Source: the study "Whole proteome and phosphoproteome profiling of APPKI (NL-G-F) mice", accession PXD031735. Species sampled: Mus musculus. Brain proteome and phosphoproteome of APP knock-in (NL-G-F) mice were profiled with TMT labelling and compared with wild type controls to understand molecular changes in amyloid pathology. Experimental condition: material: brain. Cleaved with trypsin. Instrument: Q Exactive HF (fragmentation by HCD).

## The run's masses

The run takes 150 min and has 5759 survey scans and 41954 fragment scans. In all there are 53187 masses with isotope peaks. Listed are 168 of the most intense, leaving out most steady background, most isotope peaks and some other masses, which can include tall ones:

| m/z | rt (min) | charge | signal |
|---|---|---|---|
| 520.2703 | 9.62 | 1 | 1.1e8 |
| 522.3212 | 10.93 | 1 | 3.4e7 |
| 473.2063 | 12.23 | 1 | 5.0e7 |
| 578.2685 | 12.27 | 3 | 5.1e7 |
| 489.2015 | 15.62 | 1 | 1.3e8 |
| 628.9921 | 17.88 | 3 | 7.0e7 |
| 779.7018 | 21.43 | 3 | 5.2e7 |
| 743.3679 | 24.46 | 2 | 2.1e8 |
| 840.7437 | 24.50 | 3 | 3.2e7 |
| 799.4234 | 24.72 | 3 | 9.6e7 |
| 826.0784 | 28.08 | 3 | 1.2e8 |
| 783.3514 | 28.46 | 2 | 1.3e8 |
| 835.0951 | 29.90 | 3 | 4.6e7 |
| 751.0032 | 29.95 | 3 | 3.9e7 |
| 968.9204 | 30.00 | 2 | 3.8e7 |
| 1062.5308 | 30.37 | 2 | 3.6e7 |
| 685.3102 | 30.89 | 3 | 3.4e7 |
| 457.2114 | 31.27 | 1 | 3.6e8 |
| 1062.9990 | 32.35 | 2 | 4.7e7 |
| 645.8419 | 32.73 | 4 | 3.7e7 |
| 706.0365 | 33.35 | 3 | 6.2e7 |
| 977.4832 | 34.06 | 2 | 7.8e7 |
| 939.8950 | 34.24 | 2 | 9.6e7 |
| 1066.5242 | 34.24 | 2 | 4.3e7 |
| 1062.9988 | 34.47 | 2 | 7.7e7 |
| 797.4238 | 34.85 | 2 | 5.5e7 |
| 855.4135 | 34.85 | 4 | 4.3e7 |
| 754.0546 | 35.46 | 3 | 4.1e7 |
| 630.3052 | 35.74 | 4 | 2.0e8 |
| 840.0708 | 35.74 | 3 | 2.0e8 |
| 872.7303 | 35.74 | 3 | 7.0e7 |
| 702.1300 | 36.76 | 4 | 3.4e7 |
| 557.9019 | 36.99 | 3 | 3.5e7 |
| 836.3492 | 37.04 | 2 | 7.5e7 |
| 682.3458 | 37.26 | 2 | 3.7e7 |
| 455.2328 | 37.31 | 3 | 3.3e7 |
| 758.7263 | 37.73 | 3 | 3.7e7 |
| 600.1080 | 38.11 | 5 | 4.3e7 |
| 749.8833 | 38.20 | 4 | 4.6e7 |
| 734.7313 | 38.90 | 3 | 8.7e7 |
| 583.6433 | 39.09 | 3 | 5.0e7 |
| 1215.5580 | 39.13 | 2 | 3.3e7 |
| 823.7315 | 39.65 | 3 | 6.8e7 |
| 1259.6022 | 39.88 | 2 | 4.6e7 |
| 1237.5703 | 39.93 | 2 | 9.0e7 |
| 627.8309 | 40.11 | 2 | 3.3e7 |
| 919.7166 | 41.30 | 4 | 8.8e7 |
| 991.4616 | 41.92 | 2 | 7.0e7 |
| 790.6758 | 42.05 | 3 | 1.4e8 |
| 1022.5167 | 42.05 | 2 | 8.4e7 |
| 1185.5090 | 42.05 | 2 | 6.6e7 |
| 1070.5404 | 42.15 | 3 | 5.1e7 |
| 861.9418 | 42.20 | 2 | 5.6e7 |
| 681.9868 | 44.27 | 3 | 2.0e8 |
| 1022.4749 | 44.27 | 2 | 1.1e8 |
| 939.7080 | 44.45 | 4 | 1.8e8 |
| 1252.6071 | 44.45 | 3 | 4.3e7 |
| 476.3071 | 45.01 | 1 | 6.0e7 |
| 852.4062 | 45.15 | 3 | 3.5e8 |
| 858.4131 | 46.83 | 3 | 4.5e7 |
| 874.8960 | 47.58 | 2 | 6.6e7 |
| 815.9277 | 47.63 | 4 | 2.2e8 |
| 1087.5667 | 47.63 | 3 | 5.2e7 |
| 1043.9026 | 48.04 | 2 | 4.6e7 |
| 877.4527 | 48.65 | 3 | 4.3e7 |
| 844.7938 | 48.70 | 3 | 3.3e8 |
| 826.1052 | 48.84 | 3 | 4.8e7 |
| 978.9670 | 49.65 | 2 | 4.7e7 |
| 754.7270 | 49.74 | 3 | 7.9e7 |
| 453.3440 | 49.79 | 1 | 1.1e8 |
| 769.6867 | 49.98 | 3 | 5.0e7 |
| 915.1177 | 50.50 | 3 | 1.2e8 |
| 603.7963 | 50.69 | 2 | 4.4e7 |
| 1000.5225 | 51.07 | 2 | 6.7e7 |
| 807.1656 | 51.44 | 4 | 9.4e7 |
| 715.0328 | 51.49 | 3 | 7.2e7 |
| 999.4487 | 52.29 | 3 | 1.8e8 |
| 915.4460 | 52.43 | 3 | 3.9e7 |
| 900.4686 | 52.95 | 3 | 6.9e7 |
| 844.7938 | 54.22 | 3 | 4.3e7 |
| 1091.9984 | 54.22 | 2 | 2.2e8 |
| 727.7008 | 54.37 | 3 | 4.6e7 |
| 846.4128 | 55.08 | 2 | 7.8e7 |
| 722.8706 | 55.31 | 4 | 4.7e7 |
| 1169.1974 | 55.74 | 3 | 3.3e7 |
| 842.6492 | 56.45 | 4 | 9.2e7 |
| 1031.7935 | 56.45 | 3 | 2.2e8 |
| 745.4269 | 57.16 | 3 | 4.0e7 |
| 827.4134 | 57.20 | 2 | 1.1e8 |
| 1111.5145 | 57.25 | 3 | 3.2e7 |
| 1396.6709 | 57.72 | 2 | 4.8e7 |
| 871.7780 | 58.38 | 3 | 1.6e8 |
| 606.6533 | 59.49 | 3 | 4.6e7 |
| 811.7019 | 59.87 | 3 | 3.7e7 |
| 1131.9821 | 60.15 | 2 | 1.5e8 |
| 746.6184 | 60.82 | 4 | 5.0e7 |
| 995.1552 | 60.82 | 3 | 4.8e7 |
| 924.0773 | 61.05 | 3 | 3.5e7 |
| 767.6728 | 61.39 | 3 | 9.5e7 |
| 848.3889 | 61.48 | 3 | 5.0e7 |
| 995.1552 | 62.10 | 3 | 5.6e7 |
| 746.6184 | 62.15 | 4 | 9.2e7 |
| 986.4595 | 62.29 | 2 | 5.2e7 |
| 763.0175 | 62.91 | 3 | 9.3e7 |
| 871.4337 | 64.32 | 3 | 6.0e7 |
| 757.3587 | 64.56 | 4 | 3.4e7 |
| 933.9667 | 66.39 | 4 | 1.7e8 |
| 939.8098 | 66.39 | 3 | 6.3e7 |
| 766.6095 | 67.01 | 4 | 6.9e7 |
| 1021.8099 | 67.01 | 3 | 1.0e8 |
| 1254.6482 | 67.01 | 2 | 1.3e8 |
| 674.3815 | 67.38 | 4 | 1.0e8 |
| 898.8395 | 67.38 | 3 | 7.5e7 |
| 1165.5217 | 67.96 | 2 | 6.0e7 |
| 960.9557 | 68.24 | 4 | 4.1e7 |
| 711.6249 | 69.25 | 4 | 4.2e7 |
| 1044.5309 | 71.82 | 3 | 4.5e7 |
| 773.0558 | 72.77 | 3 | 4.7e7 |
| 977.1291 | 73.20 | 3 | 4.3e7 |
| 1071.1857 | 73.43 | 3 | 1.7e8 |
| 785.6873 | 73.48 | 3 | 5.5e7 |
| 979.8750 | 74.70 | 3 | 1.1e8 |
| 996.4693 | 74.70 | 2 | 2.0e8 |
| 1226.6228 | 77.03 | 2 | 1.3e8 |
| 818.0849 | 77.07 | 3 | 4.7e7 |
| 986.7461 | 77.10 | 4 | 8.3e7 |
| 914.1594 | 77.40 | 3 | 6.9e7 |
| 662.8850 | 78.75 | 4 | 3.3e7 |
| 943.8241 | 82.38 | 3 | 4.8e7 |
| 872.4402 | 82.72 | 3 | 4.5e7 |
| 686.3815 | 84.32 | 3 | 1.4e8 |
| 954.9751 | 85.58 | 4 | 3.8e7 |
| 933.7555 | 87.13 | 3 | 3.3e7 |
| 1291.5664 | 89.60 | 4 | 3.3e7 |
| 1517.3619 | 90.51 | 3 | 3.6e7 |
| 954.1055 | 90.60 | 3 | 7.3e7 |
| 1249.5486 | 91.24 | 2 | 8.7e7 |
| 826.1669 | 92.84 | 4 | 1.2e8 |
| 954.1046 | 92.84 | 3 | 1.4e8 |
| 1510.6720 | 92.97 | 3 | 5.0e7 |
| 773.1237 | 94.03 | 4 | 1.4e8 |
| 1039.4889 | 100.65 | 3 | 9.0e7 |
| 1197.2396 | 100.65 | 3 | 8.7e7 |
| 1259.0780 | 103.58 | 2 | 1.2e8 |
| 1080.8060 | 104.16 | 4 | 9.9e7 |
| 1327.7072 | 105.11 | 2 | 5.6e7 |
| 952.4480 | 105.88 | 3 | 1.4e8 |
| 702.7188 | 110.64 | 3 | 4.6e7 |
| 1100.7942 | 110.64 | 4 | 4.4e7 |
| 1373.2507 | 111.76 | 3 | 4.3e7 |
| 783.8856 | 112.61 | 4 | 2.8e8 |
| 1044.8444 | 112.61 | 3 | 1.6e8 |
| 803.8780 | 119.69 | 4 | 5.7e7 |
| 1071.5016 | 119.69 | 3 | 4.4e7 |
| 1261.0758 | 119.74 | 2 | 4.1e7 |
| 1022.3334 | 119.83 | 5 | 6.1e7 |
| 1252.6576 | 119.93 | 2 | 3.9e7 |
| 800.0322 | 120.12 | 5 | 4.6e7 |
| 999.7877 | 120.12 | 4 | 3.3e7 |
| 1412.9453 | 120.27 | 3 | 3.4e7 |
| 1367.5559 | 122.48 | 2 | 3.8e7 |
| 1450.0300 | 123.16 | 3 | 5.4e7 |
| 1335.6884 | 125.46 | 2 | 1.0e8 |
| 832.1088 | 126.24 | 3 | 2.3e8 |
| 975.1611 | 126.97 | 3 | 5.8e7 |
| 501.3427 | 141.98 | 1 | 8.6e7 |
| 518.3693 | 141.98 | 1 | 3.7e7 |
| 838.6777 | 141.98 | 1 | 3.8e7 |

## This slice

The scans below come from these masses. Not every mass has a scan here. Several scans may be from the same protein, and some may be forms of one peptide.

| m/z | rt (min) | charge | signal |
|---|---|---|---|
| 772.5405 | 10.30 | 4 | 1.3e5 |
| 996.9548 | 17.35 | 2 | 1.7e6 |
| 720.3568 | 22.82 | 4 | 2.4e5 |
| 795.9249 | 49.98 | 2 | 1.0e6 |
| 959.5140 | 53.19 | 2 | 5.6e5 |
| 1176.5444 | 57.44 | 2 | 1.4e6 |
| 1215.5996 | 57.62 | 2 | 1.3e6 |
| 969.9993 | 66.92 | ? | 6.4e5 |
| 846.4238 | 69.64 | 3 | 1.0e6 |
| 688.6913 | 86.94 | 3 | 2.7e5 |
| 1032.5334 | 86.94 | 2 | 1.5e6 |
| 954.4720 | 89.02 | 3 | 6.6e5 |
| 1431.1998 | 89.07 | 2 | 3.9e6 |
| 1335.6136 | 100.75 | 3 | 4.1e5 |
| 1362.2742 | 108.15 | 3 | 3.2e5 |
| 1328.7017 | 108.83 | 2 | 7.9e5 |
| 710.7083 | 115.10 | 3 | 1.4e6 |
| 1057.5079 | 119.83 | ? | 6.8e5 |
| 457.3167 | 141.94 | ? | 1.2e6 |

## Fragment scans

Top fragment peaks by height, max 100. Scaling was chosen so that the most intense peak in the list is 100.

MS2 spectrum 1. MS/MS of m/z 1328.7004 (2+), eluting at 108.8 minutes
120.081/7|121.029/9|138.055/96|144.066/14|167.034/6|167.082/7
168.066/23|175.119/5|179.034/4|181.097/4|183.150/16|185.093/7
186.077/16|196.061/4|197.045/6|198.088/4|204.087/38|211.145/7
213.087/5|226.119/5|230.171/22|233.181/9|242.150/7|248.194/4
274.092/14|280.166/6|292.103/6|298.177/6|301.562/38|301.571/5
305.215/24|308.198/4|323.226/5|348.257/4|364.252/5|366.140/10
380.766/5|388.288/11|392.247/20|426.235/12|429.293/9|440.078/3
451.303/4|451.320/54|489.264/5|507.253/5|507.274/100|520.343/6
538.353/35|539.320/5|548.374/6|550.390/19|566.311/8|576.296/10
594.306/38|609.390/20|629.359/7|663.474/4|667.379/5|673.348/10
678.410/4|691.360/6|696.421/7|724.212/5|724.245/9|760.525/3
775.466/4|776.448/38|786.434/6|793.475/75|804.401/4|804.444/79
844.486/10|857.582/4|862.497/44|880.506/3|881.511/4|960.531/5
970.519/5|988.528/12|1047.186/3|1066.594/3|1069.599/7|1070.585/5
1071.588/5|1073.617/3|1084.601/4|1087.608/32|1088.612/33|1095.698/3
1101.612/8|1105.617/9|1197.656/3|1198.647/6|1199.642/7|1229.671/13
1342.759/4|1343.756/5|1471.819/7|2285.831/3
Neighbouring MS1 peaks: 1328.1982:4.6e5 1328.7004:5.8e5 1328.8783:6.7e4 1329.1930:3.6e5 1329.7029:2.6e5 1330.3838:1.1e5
Likeliest peptide: [TMTpro]-SN[Deamidated]S[Phospho]PLPSIQLQPQSPSASK[TMTpro] selected as M+1 [85%]
Protein: Protocadherin 1 (Pcdh1, F7BJK1)
Annotation:
mz,ion
280.166,internal LPS-18
298.177,internal LPS
305.215,whole tag
308.198,internal PLP
364.252,a1
392.247,b1
426.235,internal PSIQ
451.320,y1
489.264,b2-18
507.274,b2
520.343,y2-18
538.353,y2
539.320,internal PSIQL
576.296,b3-98
609.390,y3
667.379,internal PSIQLQ
673.348,b4-98
678.410,y4-18
696.421,y4
775.466,y5-18
776.448,y5-17
786.434,b5-98
793.475,y5
862.497,y6-18
880.506,y6
881.511,y6 M+1
970.519,b7-98
1087.608,y8-18
1088.612,y8-18 M+1
1105.617,y8

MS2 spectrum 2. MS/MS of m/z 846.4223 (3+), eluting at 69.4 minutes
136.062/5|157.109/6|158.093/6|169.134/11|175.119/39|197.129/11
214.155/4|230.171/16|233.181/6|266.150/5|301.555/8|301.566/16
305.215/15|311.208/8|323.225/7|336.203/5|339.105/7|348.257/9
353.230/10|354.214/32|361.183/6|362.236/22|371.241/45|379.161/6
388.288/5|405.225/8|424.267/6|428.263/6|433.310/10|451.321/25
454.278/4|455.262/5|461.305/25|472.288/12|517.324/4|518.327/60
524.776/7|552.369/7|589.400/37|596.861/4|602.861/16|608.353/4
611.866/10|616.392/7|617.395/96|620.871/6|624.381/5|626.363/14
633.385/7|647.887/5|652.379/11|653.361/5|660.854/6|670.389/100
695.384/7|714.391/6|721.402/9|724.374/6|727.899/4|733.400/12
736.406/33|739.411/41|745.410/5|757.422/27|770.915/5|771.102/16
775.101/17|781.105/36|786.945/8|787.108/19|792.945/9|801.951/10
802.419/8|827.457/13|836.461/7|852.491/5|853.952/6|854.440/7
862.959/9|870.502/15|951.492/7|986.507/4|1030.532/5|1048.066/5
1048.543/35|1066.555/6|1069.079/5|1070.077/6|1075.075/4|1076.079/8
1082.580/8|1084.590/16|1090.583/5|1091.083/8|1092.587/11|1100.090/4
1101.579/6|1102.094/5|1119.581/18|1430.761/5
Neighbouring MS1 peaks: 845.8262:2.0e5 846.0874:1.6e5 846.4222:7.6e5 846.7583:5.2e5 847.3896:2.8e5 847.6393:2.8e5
Likeliest peptide: [TMTpro]-GVGVPSS[Phospho]PVRAPPDS[Phospho]PTTPVR [80%] / [TMTpro]-GVGVPS[Phospho]SPVRAPPDS[Phospho]PTTPVR [20%]
The peaks do not settle the modification site.
Protein: Tau-tubulin kinase 1 (Ttbk1, Q6PCN3)
Annotation (best match):
mz,ion
157.109,y1-18
158.093,y1-17
169.134,internal VP-28
175.119,y1
197.129,internal VP
266.150,internal APP
305.215,whole tag
353.230,y3-18
354.214,y3-17
362.236,b1
371.241,y3
424.267,internal PVRA
433.310,a2
454.278,y4-18
455.262,y4-17
461.305,b2
472.288,y4
518.327,b3
524.776,y10-98^2
589.400,a4
611.866,b10-98^2
617.395,b4
652.379,y6-18
653.361,y6-17
660.854,b10^2
670.389,y6
736.406,y14-98^2
739.411,y7-98
801.951,b14-98^2
854.440,y8-98
870.502,b7-98
951.492,y9-98
1048.543,y10-98
1119.581,y11-98

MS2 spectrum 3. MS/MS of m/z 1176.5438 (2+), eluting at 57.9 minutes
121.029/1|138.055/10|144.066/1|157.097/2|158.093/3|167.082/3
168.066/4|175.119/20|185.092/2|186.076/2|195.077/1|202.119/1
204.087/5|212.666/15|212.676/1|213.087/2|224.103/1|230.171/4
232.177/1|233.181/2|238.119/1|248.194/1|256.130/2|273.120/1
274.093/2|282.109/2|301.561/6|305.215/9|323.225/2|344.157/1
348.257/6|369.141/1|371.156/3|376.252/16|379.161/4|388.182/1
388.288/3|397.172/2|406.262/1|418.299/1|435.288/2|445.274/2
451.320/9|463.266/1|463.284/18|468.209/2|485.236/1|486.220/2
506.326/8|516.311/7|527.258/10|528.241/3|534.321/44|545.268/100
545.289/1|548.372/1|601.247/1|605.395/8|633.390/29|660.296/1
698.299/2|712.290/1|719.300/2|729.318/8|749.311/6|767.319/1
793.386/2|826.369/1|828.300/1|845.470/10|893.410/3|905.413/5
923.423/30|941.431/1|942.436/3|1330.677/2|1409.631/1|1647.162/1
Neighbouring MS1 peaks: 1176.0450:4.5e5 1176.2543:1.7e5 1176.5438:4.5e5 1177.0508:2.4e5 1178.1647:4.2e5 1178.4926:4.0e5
Likeliest peptide: [TMTpro]-ASAVPDPSSVDPPS[Phospho]DPSADR selected as M+1 [98%]
Protein: APC membrane recruitment protein 2 (Amer2, Q8CCJ4)
Annotation:
mz,ion
157.097,internal PS-28
158.093,y1-17
167.082,internal PS-18
175.119,y1
185.092,internal PS
213.087,internal PD
238.119,internal PSA-18
256.130,internal PSA
273.120,y2-17
305.215,whole tag
344.157,y3-17
348.257,a1
371.156,internal DPSA
376.252,b1
397.172,internal PDPS
435.288,a2
445.274,b2-18
463.284,b2
486.220,internal PSSVD
506.326,a3
516.311,b3-18
527.258,y5-18
528.241,y5-17
534.321,b3
545.268,y5
605.395,a4
633.390,b4
660.296,y6
729.318,y7-98
826.369,y8-98
845.470,b6
923.423,y9-98
1330.677,b11

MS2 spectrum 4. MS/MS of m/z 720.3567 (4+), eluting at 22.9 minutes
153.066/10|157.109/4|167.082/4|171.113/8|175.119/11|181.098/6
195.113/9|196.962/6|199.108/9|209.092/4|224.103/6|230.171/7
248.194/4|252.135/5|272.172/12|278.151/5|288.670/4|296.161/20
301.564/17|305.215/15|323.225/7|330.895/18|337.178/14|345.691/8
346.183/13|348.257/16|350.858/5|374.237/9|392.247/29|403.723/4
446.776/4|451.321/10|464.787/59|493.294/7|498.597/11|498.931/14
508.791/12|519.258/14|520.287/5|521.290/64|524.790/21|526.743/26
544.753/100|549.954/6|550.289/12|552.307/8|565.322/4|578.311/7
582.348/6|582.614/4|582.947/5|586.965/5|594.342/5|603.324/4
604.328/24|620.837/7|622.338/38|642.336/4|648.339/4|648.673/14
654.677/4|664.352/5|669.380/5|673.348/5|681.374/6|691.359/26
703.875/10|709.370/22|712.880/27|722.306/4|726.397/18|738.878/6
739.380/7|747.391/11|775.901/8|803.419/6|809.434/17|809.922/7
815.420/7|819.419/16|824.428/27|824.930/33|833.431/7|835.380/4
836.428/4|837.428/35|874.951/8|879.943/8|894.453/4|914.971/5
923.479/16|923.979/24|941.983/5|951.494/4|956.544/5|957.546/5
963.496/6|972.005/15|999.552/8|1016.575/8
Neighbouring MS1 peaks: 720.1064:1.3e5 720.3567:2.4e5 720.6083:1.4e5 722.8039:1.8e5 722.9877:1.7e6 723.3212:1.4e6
Likeliest peptide: [TMTpro]-SETSQPPTPGS[Phospho]PSHSPLHSGPRPR selected as M+1 [95%]
Protein: Tau-tubulin kinase 1 (Ttbk1, Q6PCN3)
Annotation:
mz,ion
157.109,y1-18
175.119,y1
272.172,y2
278.151,internal PPT-18
296.161,internal PPT
305.215,whole tag
392.247,b1
403.723,y7^2
493.294,a2
508.791,y9^2
521.290,b2
552.307,y10^2
565.322,y5-17
582.348,y5
582.614,y16^3
582.947,y16^3 M+1
594.342,a3
604.328,b3-18
620.837,y11^2
622.338,b3
664.352,y12^2
669.380,y6
681.374,a4
691.359,b4-18
703.875,y13-18^2
709.370,b4
712.880,y13^2
747.391,y14-98^2
775.901,y15-98^2
809.434,a5
819.419,b5-18
824.428,y16-98^2
824.930,y16-98^2 M+1
837.428,b5
874.951,y17-98^2
923.479,y18-98^2
923.979,y18-98^2 M+1
972.005,y19-98^2
999.552,y9-17
1016.575,y9

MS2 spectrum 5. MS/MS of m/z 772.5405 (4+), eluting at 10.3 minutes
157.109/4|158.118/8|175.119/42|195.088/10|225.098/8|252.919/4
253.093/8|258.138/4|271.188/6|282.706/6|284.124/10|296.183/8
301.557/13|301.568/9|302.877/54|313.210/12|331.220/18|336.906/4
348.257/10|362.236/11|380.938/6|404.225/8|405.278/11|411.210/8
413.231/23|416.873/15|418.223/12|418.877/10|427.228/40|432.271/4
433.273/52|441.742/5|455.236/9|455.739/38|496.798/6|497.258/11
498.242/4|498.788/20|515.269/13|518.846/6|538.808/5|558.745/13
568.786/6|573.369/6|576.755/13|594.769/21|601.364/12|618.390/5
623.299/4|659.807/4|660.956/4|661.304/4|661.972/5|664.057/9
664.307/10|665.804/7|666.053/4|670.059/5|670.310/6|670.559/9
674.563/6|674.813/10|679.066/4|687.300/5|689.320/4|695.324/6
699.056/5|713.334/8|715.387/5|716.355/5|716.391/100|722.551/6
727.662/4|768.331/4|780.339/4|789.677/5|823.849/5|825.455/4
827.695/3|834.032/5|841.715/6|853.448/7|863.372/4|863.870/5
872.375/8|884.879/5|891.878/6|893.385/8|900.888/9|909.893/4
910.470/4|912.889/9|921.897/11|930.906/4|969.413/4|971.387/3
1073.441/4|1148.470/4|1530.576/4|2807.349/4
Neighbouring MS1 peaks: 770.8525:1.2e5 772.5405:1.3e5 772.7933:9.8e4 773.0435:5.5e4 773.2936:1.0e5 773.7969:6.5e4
Likeliest peptide: [TMTpro]-GAPADHGPEGS[Phospho]GGERHS[Phospho]DT[Phospho]DS[Phospho]DRR [65%]
Protein: Translocation protein SEC62 (Sec62, Q8BU14), if the peptide is right
Annotation:
mz,ion
157.109,y1-18
175.119,y1
258.138,y4-98^2
284.124,internal PAD
313.210,y2-18
331.220,y2
362.236,b1
405.278,a2
418.223,b6-18^2
427.228,b6^2
433.273,b2
455.739,b7^2
515.269,y4-98
568.786,b9^2
573.369,a4
601.364,b4
716.391,b5
825.455,a6
853.448,b6
910.470,b7

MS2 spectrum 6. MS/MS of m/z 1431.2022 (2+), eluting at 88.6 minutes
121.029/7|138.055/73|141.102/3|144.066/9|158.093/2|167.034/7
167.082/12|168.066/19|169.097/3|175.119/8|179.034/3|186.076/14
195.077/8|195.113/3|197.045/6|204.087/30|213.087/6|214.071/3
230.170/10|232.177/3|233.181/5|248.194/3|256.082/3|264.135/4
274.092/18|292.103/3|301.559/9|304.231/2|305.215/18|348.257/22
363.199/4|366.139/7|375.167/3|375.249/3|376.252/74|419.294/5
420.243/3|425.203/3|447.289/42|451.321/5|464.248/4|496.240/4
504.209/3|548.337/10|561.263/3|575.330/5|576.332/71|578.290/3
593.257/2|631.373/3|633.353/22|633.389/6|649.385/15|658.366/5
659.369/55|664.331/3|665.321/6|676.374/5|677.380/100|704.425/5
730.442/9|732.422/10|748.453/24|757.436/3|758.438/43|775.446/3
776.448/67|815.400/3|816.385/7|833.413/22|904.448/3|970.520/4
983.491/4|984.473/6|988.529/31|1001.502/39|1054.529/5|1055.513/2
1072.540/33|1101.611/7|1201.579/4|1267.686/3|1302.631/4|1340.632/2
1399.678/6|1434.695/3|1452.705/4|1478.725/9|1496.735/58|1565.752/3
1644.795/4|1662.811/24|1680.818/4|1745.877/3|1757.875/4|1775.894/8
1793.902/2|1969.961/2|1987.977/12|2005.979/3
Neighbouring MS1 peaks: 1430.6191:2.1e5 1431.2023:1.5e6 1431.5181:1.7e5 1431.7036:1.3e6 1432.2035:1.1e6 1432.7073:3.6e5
Likeliest peptide: [TMTpro]-AAETVPDLPS[Phospho]PPTEAPAPASNTSTR [99%]
Protein: TOM1-like protein 2 (Tom1l2, Q5SRX1)
Annotation:
mz,ion
141.102,internal AP-28
158.093,y1-17
169.097,internal AP
175.119,y1
195.113,internal PP
213.087,internal PD
305.215,whole tag
348.257,a1
363.199,y3
376.252,b1
419.294,a2
425.203,internal PPTE
447.289,b2
464.248,y4
496.240,internal PPTEA
548.337,a3
561.263,y5-17
576.332,b3
578.290,y5
649.385,a4
659.369,b4-18
665.321,y6
677.380,b4
748.453,a5
758.438,b5-18
776.448,b5
815.400,y8-18
816.385,y8-17
833.413,y8
904.448,y9
970.520,b7-18
983.491,y10-18
984.473,y10-17
988.529,b7
1001.502,y10
1054.529,y11-18
1055.513,y11-17
1072.540,y11
1101.611,b8
1201.579,y12
1267.686,b10-98
1302.631,y13
1399.678,y14
1478.725,y15-18
1496.735,y15
1565.752,y16-98
1662.811,y17-98
1775.894,y18-98
1987.977,y20-98

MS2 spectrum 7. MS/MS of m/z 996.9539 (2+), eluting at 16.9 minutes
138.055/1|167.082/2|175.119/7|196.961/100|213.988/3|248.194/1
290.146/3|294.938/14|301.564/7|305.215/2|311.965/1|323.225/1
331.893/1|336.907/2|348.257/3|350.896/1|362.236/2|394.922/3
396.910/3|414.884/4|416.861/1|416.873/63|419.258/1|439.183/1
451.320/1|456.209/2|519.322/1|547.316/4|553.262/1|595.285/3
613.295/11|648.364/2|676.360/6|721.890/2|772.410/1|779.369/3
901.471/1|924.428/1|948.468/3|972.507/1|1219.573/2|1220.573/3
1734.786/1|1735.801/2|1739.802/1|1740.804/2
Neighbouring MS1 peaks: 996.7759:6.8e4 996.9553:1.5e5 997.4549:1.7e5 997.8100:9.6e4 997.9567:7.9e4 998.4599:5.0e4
Likeliest peptide: [TMTpro]-GGQEPAGAGSPS[Phospho]PPEDR [70%] / [TMTpro]-GGQEPAGAGS[Phospho]PSPPEDR [30%]
The peaks do not settle the modification site.
Protein: Protocadherin 1 (Pcdh1, F7BJK1)
Annotation (best match):
mz,ion
175.119,y1
290.146,y2
305.215,whole tag
362.236,b1
419.258,b2
519.322,a3
547.316,b3
595.285,y5-18
613.295,y5
648.364,a4
676.360,b4
779.369,y7-98
901.471,b7
972.507,b8
1219.573,y13-98

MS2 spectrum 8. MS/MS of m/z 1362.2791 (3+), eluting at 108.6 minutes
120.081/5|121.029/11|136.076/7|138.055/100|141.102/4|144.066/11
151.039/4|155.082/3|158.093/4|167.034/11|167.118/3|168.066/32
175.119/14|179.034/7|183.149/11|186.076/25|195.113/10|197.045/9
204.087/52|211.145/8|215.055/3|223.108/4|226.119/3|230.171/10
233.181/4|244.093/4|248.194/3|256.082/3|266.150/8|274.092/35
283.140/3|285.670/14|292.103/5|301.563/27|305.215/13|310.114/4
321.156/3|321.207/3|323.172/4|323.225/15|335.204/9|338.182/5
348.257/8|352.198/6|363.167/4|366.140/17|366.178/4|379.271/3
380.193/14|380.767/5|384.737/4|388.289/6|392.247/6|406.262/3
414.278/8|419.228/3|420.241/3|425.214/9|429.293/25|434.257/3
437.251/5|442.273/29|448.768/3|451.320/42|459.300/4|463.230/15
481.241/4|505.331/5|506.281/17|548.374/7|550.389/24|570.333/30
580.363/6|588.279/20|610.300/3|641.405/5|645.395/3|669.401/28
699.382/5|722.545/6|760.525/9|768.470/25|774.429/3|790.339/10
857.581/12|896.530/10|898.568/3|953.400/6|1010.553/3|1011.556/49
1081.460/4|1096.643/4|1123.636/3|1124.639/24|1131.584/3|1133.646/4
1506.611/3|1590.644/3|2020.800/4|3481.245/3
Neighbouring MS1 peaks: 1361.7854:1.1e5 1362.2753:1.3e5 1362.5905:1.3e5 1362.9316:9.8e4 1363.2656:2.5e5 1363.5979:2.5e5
Likeliest peptide: [TMTpro]-HQVVQDLPPANT[Phospho]FVGTGDTTS[Phospho]TGSEQYSDYSYR [5%] / [TMTpro]-HQVVQDLPPANT[Phospho]FVGTGDTTSTGS[Phospho]EQYSDYSYR [5%] / [TMTpro]-HQVVQDLPPANTFVGTGDTTS[Phospho]TGS[Phospho]EQYSDYSYR [5%] / [TMTpro]-HQVVQDLPPANTFVGT[Phospho]GDTTS[Phospho]TGSEQYSDYSYR [5%]
The peaks do not settle the modification site.
Protein: Protocadherin 1 (Pcdh1, F7BJK1), if the peptide is right
Annotation (best match):
mz,ion
120.081,imm F
136.076,imm Y
158.093,y1-17
175.119,y1
266.150,internal PPA
283.140,internal PAN
285.670,b2^2
305.215,whole tag
321.156,y2-17
335.204,b3^2
338.182,y2
380.193,internal PPAN
384.737,b4^2
414.278,a1
425.214,y3
442.273,b1
448.768,b5^2
506.281,b6^2
570.333,b2
588.279,y4
641.405,a3
669.401,b3
768.470,b4
790.339,y6
896.530,b5
953.400,y7
1011.556,b6
1081.460,y8
1096.643,a7
1124.639,b7

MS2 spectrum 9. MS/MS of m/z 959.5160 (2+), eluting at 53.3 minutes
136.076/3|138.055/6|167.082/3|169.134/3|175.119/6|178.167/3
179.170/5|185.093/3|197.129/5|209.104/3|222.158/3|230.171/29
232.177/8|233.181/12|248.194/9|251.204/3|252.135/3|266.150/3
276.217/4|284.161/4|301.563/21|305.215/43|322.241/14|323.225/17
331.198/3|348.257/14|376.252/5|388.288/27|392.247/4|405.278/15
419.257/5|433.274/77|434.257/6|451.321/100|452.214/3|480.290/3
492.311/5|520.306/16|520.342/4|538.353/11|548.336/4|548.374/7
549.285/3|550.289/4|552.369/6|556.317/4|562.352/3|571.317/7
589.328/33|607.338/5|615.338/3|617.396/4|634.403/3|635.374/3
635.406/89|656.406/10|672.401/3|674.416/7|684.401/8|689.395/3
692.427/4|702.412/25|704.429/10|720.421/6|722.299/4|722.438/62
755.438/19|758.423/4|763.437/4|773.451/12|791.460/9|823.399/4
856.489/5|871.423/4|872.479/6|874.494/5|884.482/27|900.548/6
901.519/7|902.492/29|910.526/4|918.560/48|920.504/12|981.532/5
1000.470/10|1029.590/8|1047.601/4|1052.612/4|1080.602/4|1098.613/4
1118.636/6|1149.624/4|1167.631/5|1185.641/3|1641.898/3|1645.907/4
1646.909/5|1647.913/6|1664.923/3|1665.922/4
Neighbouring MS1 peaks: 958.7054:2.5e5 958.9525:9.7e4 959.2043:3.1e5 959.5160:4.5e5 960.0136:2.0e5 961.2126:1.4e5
Likeliest peptide: [TMTpro]-QSS[Phospho]LAEPVSPSK[TMTpro] [99%]
Protein: A-kinase anchor protein 10, mitochondrial (Akap10, O88845)
Annotation:
mz,ion
167.082,internal SP-18
169.134,internal PV-28
185.093,internal SP
197.129,internal PV
266.150,internal PVS-18
284.161,internal PVS
305.215,whole tag
405.278,a1
433.274,b1
451.321,y1
492.311,a2
520.306,b2
520.342,y2-18
538.353,y2
589.328,b3-98
617.396,y3-18
635.406,y3
702.412,b4-98
704.429,y4-18
722.438,y4
773.451,b5-98
871.423,b5
900.548,y6-18
902.492,b6-98
910.526,p-98^2
918.560,y6
1000.470,b6
1029.590,y7-18
1047.601,y7
1098.613,b8-98
1118.636,y8
1185.641,b9-98

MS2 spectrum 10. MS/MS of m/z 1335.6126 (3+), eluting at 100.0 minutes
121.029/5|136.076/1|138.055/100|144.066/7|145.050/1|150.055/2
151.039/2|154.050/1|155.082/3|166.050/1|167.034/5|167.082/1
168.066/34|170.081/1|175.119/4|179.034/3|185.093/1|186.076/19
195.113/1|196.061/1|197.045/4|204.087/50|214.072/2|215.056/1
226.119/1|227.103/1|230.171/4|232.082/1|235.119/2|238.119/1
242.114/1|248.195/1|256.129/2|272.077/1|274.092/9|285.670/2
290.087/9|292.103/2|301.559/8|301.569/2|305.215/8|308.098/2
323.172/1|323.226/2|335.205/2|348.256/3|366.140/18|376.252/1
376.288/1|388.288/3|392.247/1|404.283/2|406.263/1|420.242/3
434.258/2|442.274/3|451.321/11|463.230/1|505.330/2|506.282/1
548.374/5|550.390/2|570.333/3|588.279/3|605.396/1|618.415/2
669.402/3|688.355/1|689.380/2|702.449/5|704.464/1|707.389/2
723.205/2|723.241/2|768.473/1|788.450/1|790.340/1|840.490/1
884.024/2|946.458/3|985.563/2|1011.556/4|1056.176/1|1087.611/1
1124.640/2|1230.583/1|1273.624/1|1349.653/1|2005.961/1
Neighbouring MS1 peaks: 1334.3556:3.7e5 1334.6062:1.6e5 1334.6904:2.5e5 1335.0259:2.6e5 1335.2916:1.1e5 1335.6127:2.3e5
Likeliest peptide: [TMTpro]-HQVVQDLPPANTFVGTGDTTSTGS[Phospho]EQYSDYSYR [20%] / [TMTpro]-HQVVQDLPPANTFVGTGDTTS[Phospho]TGSEQYSDYSYR [15%] / [TMTpro]-HQVVQDLPPANTFVGTGDTTST[Phospho]GSEQYSDYSYR [10%] / [TMTpro]-HQVVQDLPPANTFVGTGDT[Phospho]TSTGSEQYSDYSYR [10%]
The peaks do not settle the modification site.
Protein: Protocadherin 1 (Pcdh1, F7BJK1), if the peptide is right
Annotation (best match):
mz,ion
136.076,imm Y
175.119,y1
285.670,b2^2
305.215,whole tag
335.205,b3^2
442.274,b1
506.282,b6^2
570.333,b2
588.279,y4
669.402,b3
768.473,b4
790.340,y6
1011.556,b6
1124.640,b7

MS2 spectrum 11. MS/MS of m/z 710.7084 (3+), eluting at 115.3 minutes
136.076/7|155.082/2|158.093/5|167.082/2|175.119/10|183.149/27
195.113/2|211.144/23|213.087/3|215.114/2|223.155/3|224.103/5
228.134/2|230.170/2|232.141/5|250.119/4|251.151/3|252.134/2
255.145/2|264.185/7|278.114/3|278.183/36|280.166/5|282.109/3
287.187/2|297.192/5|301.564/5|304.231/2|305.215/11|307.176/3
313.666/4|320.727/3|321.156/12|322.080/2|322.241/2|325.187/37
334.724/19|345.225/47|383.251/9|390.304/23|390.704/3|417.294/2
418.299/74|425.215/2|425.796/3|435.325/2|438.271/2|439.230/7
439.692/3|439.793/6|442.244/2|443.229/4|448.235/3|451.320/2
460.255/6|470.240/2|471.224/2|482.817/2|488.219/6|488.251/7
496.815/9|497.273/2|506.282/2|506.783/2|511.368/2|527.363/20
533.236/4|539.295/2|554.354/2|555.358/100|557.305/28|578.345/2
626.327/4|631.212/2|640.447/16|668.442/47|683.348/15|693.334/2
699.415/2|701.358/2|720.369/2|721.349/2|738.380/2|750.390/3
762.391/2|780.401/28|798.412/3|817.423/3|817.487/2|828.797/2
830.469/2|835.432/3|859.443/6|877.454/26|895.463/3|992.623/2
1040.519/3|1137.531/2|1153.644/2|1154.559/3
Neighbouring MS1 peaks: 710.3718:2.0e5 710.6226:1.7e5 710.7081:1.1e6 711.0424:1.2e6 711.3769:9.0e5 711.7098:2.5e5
Likeliest peptide: [TMTpro]-IHLPLNYPPGS[Phospho]PDLGR [99%]
Protein: Protocadherin 1 (Pcdh1, F7BJK1)
Annotation:
mz,ion
136.076,imm Y
155.082,internal PG
158.093,y1-17
175.119,y1
183.149,internal LP-28
195.113,internal PP
211.144,internal LP
213.087,internal PD
215.114,y2-17
223.155,internal HL-28
228.134,internal LN
232.141,y2
250.119,internal NY-28
251.151,internal HL
252.134,internal PPG
278.114,internal NY
278.183,b2^2
305.215,whole tag
313.666,y6-98^2
322.080,internal PGS[Phospho]
325.187,internal PLN
334.724,b3^2
345.225,y3
383.251,b4^2
390.304,a1
390.704,y8-98^2
418.299,b1
438.271,internal LPLN
439.230,y9-98^2
439.692,y8^2
439.793,b5^2
442.244,y4-18
443.229,y4-17
460.255,y4
488.219,y9^2
488.251,internal PLNY
496.815,b6^2
527.363,a2
539.295,y5-18
555.358,b2
557.305,y5
578.345,b7^2
626.327,y6-98
631.212,internal PPGS[Phospho]PD
640.447,a3
668.442,b3
683.348,y7-98
780.401,y8-98
877.454,y9-98
992.623,b6
1040.519,y10-98
1154.559,y11-98

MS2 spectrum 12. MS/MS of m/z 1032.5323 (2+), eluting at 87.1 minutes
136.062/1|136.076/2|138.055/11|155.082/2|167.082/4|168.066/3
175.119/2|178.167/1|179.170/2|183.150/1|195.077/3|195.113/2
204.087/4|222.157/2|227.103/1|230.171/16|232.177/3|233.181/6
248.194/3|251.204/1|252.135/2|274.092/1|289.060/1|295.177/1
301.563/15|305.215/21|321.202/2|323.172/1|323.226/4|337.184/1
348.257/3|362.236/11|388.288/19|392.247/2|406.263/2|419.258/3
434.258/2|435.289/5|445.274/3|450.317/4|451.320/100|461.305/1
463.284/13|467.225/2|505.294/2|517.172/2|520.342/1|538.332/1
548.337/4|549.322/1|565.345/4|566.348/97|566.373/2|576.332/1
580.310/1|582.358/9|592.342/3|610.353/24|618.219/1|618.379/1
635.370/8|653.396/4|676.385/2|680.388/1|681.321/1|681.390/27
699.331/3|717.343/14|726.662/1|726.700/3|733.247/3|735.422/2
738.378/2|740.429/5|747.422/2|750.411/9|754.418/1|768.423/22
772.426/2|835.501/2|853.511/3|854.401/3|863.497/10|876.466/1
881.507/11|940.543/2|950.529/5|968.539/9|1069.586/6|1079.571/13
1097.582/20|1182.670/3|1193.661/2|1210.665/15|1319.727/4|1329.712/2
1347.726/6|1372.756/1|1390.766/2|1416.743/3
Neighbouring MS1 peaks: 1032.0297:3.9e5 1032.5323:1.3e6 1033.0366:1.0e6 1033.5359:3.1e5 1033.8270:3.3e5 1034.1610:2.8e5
Likeliest peptide: [TMTpro]-GTFASLSELHC[Trioxidation]DK[TMTpro] [90%]
Protein: Beta-globin (Hbbt1, A8DUK2) (or a close relative)
Annotation:
mz,ion
289.060,internal HC[Trioxidation]
305.215,whole tag
362.236,b1
435.289,a2
445.274,b2-18
451.320,y1
463.284,b2
467.225,internal SELH
517.172,internal LHC[Trioxidation]D
548.337,y2-18
549.322,y2-17
566.348,y2
582.358,a3
592.342,b3-18
610.353,b3
653.396,a4
681.390,b4
699.331,y3-18
717.343,y3
740.429,a5
750.411,b5-18
768.423,b5
853.511,a6
854.401,y4
863.497,b6-18
881.507,b6
940.543,a7
950.529,b7-18
968.539,b7
1069.586,a8
1079.571,b8-18
1097.582,b8
1182.670,a9
1210.665,b9
1319.727,a10
1329.712,b10-18
1347.726,b10

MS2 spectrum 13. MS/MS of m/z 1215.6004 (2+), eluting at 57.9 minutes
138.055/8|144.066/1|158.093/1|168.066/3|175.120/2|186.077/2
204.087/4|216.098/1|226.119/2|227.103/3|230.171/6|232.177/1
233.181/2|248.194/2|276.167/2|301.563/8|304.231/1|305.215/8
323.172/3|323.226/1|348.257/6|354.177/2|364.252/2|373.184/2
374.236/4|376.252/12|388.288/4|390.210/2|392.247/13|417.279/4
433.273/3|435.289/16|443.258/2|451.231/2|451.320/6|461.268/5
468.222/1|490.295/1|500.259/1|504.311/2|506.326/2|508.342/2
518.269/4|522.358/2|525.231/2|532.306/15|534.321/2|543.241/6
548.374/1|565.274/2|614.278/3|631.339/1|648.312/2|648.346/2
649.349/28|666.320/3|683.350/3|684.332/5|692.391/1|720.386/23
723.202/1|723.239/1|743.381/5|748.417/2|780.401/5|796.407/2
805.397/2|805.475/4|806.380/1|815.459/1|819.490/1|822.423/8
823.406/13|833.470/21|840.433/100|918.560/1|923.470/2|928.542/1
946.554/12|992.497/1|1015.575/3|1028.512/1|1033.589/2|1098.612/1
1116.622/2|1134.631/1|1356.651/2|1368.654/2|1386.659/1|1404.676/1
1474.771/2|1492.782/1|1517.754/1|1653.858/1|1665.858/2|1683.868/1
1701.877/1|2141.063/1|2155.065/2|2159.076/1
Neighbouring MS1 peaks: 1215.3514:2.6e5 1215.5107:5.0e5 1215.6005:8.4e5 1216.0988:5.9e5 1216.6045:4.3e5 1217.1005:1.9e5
Likeliest peptide: [TMTpro]-AGTDALLSTS[Phospho]TSTPPQQNTR [35%] / [TMTpro]-AGTDALLSTSTST[Phospho]PPQQNTR [30%] / [TMTpro]-AGTDALLSTST[Phospho]STPPQQNTR [25%]
The peaks do not settle the modification site.
Protein: Tau-tubulin kinase 1 (Ttbk1, Q6PCN3)
Annotation (best match):
mz,ion
158.093,y1-17
175.120,y1
216.098,internal NT
226.119,internal PQ
276.167,y2
305.215,whole tag
323.172,internal PPQ
348.257,a1
354.177,internal PQQ
373.184,y3-17
376.252,b1
390.210,y3
433.273,b2
451.231,internal PPQQ
468.222,internal PQQN
500.259,y4-18
506.326,a3
518.269,y4
534.321,b3
565.274,internal PPQQN
631.339,b4-18
649.349,b4
666.320,internal PPQQNT
692.391,a5
720.386,b5
743.381,y6
805.475,a6
815.459,b6-18
822.423,y7-18
823.406,y7-17
833.470,b6
840.433,y7
918.560,a7
923.470,y8-18
928.542,b7-18
946.554,b7
1015.575,b8-18
1028.512,y9
1033.589,b8
1116.622,b9-18
1134.631,b9
1386.659,y13-98
1492.782,b13-98
1683.868,y16-98

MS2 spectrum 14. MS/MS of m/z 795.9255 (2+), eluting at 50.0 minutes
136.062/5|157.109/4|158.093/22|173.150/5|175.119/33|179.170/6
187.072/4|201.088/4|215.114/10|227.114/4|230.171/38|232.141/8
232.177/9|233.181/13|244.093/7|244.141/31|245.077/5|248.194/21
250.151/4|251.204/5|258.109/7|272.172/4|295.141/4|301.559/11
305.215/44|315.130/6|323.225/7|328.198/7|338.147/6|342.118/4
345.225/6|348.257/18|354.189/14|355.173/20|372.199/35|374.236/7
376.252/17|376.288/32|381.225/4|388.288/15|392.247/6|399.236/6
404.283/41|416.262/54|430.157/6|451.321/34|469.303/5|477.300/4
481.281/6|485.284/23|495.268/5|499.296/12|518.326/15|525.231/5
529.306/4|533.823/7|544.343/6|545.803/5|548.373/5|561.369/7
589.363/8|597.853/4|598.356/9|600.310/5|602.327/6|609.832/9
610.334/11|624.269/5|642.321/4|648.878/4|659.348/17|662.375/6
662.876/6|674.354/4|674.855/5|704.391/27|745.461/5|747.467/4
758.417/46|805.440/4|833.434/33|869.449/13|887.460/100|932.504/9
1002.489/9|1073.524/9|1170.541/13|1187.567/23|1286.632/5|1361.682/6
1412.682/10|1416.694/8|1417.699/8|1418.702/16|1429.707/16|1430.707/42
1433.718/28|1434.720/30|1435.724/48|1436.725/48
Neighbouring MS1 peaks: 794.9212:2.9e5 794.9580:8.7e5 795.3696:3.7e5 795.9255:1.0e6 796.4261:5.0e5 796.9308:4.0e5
Likeliest peptide: [TMTpro]-VNADEVGGEALGR [99%]
Protein: Beta-globin (Hbbt1, A8DUK2)
Annotation:
mz,ion
157.109,y1-18
158.093,y1-17
175.119,y1
215.114,y2-17
232.141,y2
244.093,internal GGE
258.109,internal GEA
305.215,whole tag
315.130,internal GGEA
328.198,y3-17
345.225,y3
376.288,a1
399.236,y4-17
404.283,b1
416.262,y4
430.157,internal NADE
518.326,b2
561.369,a3
589.363,b3
602.327,y6
642.321,y7-17
659.348,y7
704.391,b4
758.417,y8
805.440,a5
833.434,b5
869.449,y9-18
887.460,y9
932.504,b6
1002.489,y10
1073.524,y11
1170.541,y12-17
1187.567,y12

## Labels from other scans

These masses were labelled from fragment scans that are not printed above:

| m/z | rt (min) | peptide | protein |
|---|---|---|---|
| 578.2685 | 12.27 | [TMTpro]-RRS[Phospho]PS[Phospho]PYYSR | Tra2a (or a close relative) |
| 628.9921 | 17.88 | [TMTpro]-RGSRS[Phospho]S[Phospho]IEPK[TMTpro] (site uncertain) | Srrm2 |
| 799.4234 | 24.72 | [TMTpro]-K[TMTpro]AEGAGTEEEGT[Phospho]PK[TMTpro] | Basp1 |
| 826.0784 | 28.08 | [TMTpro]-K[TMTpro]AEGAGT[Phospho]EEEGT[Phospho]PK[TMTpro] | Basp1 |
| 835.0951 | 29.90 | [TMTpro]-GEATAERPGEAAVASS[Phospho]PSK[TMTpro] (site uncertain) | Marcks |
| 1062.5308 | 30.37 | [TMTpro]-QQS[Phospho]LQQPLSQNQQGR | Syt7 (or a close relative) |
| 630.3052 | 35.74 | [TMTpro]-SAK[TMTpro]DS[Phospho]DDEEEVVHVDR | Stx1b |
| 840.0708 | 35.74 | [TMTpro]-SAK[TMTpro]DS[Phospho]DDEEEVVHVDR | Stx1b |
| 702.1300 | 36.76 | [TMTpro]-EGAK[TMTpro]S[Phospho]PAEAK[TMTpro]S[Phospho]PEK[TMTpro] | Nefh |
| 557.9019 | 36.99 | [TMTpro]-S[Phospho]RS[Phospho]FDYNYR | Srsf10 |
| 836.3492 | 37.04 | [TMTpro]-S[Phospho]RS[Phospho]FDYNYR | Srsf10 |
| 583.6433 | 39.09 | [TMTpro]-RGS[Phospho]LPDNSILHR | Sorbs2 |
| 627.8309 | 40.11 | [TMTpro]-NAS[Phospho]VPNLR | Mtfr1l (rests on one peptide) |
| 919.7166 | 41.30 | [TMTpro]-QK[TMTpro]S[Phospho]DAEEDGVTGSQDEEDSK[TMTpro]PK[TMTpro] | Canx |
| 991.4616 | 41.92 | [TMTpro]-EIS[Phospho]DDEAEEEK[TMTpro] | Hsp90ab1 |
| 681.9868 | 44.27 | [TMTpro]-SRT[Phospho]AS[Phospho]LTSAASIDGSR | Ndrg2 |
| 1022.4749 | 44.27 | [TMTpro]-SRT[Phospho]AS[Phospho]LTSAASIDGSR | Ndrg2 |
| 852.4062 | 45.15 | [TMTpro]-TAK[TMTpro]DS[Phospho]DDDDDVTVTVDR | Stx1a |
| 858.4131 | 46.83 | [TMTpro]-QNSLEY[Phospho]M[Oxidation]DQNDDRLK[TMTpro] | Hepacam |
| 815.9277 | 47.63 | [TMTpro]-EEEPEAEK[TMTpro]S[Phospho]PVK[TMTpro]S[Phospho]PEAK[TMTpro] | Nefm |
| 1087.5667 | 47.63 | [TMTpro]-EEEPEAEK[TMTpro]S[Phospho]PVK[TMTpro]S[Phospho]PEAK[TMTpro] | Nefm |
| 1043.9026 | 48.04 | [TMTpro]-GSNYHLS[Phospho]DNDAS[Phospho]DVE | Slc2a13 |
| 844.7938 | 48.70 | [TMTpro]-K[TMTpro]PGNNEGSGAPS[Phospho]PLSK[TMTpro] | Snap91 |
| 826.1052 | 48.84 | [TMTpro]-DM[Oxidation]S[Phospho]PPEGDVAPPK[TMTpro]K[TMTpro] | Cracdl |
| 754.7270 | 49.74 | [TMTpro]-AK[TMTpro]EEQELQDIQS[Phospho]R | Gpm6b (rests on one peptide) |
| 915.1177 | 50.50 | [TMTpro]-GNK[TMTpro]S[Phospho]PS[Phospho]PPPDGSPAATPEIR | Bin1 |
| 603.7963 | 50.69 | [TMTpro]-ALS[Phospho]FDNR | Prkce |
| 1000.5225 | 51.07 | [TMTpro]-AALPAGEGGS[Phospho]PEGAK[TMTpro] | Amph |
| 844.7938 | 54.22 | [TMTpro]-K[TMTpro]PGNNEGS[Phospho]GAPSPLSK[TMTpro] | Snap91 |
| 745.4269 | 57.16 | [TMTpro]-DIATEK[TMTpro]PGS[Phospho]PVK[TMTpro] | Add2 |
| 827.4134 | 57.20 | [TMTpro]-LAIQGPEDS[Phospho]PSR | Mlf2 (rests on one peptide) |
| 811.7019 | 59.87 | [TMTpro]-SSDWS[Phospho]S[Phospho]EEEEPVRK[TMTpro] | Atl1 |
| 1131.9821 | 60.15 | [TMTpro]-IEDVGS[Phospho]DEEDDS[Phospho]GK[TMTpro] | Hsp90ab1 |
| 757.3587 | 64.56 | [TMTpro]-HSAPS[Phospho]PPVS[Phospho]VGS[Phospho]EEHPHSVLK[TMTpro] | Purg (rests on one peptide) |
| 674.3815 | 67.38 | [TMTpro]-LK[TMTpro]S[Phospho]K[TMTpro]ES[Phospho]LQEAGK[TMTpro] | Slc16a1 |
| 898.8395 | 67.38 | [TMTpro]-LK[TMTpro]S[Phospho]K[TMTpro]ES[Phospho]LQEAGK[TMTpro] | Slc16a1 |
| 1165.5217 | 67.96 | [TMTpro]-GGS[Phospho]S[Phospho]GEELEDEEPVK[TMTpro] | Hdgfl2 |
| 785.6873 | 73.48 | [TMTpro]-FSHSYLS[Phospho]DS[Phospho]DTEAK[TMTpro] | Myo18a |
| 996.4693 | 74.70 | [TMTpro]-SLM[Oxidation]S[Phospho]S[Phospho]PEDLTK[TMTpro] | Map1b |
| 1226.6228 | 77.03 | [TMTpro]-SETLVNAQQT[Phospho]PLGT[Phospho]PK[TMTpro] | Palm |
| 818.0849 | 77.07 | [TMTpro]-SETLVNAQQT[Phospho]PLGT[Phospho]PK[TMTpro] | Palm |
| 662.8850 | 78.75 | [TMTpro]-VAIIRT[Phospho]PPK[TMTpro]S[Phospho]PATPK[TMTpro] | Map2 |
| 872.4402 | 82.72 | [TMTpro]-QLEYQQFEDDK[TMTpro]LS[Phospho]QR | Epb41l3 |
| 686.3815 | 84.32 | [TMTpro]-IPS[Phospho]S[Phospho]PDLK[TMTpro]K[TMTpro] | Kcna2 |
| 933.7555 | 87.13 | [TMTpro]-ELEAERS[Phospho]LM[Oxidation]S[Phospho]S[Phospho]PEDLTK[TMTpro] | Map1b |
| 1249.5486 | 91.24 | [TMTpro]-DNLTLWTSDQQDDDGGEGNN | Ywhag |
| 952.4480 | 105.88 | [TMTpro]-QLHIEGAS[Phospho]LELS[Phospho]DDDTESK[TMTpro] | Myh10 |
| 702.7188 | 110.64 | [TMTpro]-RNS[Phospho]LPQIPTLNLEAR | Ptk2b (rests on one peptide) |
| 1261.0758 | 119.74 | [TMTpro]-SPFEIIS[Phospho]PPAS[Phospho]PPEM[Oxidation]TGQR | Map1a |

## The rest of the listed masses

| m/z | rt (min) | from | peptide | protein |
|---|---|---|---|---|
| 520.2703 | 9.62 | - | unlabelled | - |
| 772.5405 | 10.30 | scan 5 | [TMTpro]-GAPADHGPEGS[Phospho]GGERHS[Phospho]DT[Phospho]DS[Phospho]DRR (uncertain) | Sec62, if the peptide is right |
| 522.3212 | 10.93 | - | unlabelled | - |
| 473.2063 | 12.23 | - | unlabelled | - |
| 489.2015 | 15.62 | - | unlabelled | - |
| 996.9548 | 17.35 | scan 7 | [TMTpro]-GGQEPAGAGSPS[Phospho]PPEDR (site uncertain) | Pcdh1 |
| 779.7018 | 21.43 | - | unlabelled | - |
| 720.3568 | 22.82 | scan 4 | [TMTpro]-SETSQPPTPGS[Phospho]PSHSPLHSGPRPR selected as M+1 | Ttbk1 |
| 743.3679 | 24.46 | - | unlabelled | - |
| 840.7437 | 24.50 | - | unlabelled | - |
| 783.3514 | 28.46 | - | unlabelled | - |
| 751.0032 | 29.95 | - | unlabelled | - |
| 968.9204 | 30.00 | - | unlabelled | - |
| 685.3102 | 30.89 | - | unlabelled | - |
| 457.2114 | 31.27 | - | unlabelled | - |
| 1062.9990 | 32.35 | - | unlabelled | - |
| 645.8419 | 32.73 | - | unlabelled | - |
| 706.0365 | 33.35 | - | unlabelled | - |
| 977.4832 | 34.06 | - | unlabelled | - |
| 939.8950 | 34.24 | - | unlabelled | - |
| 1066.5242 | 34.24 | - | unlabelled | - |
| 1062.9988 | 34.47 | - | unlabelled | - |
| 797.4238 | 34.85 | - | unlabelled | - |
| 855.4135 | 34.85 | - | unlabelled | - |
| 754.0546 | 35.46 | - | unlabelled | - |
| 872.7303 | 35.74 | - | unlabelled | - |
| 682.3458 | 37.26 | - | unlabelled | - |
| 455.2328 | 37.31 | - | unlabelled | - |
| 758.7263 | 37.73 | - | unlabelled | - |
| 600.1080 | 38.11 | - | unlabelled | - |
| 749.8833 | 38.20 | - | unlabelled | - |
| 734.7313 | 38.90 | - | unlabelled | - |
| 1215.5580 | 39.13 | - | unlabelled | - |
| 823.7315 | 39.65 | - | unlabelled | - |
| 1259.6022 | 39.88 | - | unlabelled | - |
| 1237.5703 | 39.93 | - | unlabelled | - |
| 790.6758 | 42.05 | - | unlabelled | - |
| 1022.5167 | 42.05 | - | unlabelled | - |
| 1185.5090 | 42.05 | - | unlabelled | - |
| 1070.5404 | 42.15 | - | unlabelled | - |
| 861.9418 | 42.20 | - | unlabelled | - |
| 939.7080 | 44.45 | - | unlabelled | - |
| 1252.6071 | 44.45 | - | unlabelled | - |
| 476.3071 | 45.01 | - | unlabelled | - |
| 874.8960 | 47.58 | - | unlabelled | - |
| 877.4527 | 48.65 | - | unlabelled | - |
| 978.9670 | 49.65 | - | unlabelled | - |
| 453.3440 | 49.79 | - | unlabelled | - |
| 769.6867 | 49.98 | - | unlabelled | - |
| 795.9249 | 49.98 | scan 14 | [TMTpro]-VNADEVGGEALGR | Hbbt1 |
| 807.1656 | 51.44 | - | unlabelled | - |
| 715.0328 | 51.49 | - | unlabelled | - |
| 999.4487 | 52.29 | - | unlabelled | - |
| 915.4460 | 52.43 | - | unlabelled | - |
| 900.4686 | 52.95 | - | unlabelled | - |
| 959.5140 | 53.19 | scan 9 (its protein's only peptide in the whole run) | [TMTpro]-QSS[Phospho]LAEPVSPSK[TMTpro] | Akap10 (rests on one peptide) |
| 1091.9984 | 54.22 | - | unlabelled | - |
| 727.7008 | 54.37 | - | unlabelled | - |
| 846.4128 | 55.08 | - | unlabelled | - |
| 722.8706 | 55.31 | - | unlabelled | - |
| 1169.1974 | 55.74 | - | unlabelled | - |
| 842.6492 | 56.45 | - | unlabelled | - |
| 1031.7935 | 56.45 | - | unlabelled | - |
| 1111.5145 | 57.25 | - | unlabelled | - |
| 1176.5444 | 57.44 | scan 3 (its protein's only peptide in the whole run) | [TMTpro]-ASAVPDPSSVDPPS[Phospho]DPSADR selected as M+1 | Amer2 (rests on one peptide) |
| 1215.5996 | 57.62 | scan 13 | [TMTpro]-AGTDALLSTS[Phospho]TSTPPQQNTR (site uncertain) | Ttbk1 |
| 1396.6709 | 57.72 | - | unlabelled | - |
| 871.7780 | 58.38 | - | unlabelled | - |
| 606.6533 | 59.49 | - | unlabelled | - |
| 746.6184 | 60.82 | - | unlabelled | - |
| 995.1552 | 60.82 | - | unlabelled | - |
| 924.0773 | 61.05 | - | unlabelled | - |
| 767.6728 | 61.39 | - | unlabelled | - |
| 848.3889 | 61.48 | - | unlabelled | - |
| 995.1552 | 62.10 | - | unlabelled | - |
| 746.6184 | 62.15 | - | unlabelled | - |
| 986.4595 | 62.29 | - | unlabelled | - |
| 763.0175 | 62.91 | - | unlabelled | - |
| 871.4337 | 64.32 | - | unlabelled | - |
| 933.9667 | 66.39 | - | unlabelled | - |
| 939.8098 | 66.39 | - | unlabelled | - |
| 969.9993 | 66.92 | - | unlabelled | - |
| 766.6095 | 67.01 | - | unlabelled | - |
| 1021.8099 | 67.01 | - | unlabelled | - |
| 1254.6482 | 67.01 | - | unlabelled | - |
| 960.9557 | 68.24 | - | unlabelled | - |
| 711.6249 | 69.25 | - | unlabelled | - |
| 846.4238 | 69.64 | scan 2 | [TMTpro]-GVGVPSS[Phospho]PVRAPPDS[Phospho]PTTPVR (site uncertain) | Ttbk1 |
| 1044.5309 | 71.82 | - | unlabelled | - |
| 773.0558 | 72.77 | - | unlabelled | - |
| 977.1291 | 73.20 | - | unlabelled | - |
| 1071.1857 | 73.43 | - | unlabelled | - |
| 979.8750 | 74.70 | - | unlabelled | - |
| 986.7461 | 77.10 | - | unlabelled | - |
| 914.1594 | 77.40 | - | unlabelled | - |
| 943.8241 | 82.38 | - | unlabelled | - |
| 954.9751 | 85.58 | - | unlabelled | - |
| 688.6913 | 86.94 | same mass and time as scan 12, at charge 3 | [TMTpro]-GTFASLSELHC[Trioxidation]DK[TMTpro] | Hbbt1 (or a close relative) |
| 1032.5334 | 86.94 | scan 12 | [TMTpro]-GTFASLSELHC[Trioxidation]DK[TMTpro] | Hbbt1 (or a close relative) |
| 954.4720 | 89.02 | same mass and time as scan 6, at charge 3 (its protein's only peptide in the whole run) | [TMTpro]-AAETVPDLPS[Phospho]PPTEAPAPASNTSTR | Tom1l2 (rests on one peptide) |
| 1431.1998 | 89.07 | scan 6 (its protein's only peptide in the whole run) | [TMTpro]-AAETVPDLPS[Phospho]PPTEAPAPASNTSTR | Tom1l2 (rests on one peptide) |
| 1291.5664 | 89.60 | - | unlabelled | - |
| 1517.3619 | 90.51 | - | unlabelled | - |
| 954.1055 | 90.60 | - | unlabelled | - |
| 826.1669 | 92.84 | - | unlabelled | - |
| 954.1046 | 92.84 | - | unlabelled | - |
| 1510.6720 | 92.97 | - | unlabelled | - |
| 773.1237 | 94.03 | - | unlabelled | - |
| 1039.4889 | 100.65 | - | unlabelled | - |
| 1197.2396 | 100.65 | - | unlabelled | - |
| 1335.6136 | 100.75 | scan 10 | [TMTpro]-HQVVQDLPPANTFVGTGDTTSTGS[Phospho]EQYSDYSYR (only a guess) | Pcdh1, if the peptide is right |
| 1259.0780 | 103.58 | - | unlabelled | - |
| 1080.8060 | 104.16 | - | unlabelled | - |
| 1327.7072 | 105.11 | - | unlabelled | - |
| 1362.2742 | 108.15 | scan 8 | [TMTpro]-HQVVQDLPPANT[Phospho]FVGTGDTTS[Phospho]TGSEQYSDYSYR (only a guess) | Pcdh1, if the peptide is right |
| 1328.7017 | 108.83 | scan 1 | [TMTpro]-SN[Deamidated]S[Phospho]PLPSIQLQPQSPSASK[TMTpro] selected as M+1 | Pcdh1 |
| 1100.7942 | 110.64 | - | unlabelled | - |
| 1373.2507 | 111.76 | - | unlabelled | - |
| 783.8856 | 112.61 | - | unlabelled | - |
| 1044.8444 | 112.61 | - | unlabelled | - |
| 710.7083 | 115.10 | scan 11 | [TMTpro]-IHLPLNYPPGS[Phospho]PDLGR | Pcdh1 |
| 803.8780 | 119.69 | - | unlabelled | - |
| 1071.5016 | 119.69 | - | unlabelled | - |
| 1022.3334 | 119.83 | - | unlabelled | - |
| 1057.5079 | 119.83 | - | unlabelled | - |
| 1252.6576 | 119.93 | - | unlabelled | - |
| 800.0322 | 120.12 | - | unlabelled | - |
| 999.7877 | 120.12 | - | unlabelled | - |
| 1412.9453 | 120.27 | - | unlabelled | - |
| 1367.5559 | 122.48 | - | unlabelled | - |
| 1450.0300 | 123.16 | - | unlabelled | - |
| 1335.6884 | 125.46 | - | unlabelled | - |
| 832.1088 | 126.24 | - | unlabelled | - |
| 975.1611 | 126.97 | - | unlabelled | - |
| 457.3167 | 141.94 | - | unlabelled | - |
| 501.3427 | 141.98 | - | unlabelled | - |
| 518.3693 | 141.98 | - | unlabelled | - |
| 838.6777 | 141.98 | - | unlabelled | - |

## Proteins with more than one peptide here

- Scans 1, 7 and 11: 3 peptides of Protocadherin 1 (Pcdh1, F7BJK1). These scans cover residues 791-806, 810-828 and 1001-1017 of its 1077 residues. Scans 8 and 10 may belong here too.
- Scans 2, 4 and 13: 3 peptides of Tau-tubulin kinase 1 (Ttbk1, Q6PCN3). These scans cover residues 313-332, 427-447 and 628-651 of its 1308 residues.
- Scans 12 and 14: 2 peptides of Beta-globin (Hbbt1, A8DUK2). These scans cover residues 19-31 and 88-100 of its 151 residues. 1 of the peptides could also come from a close relative.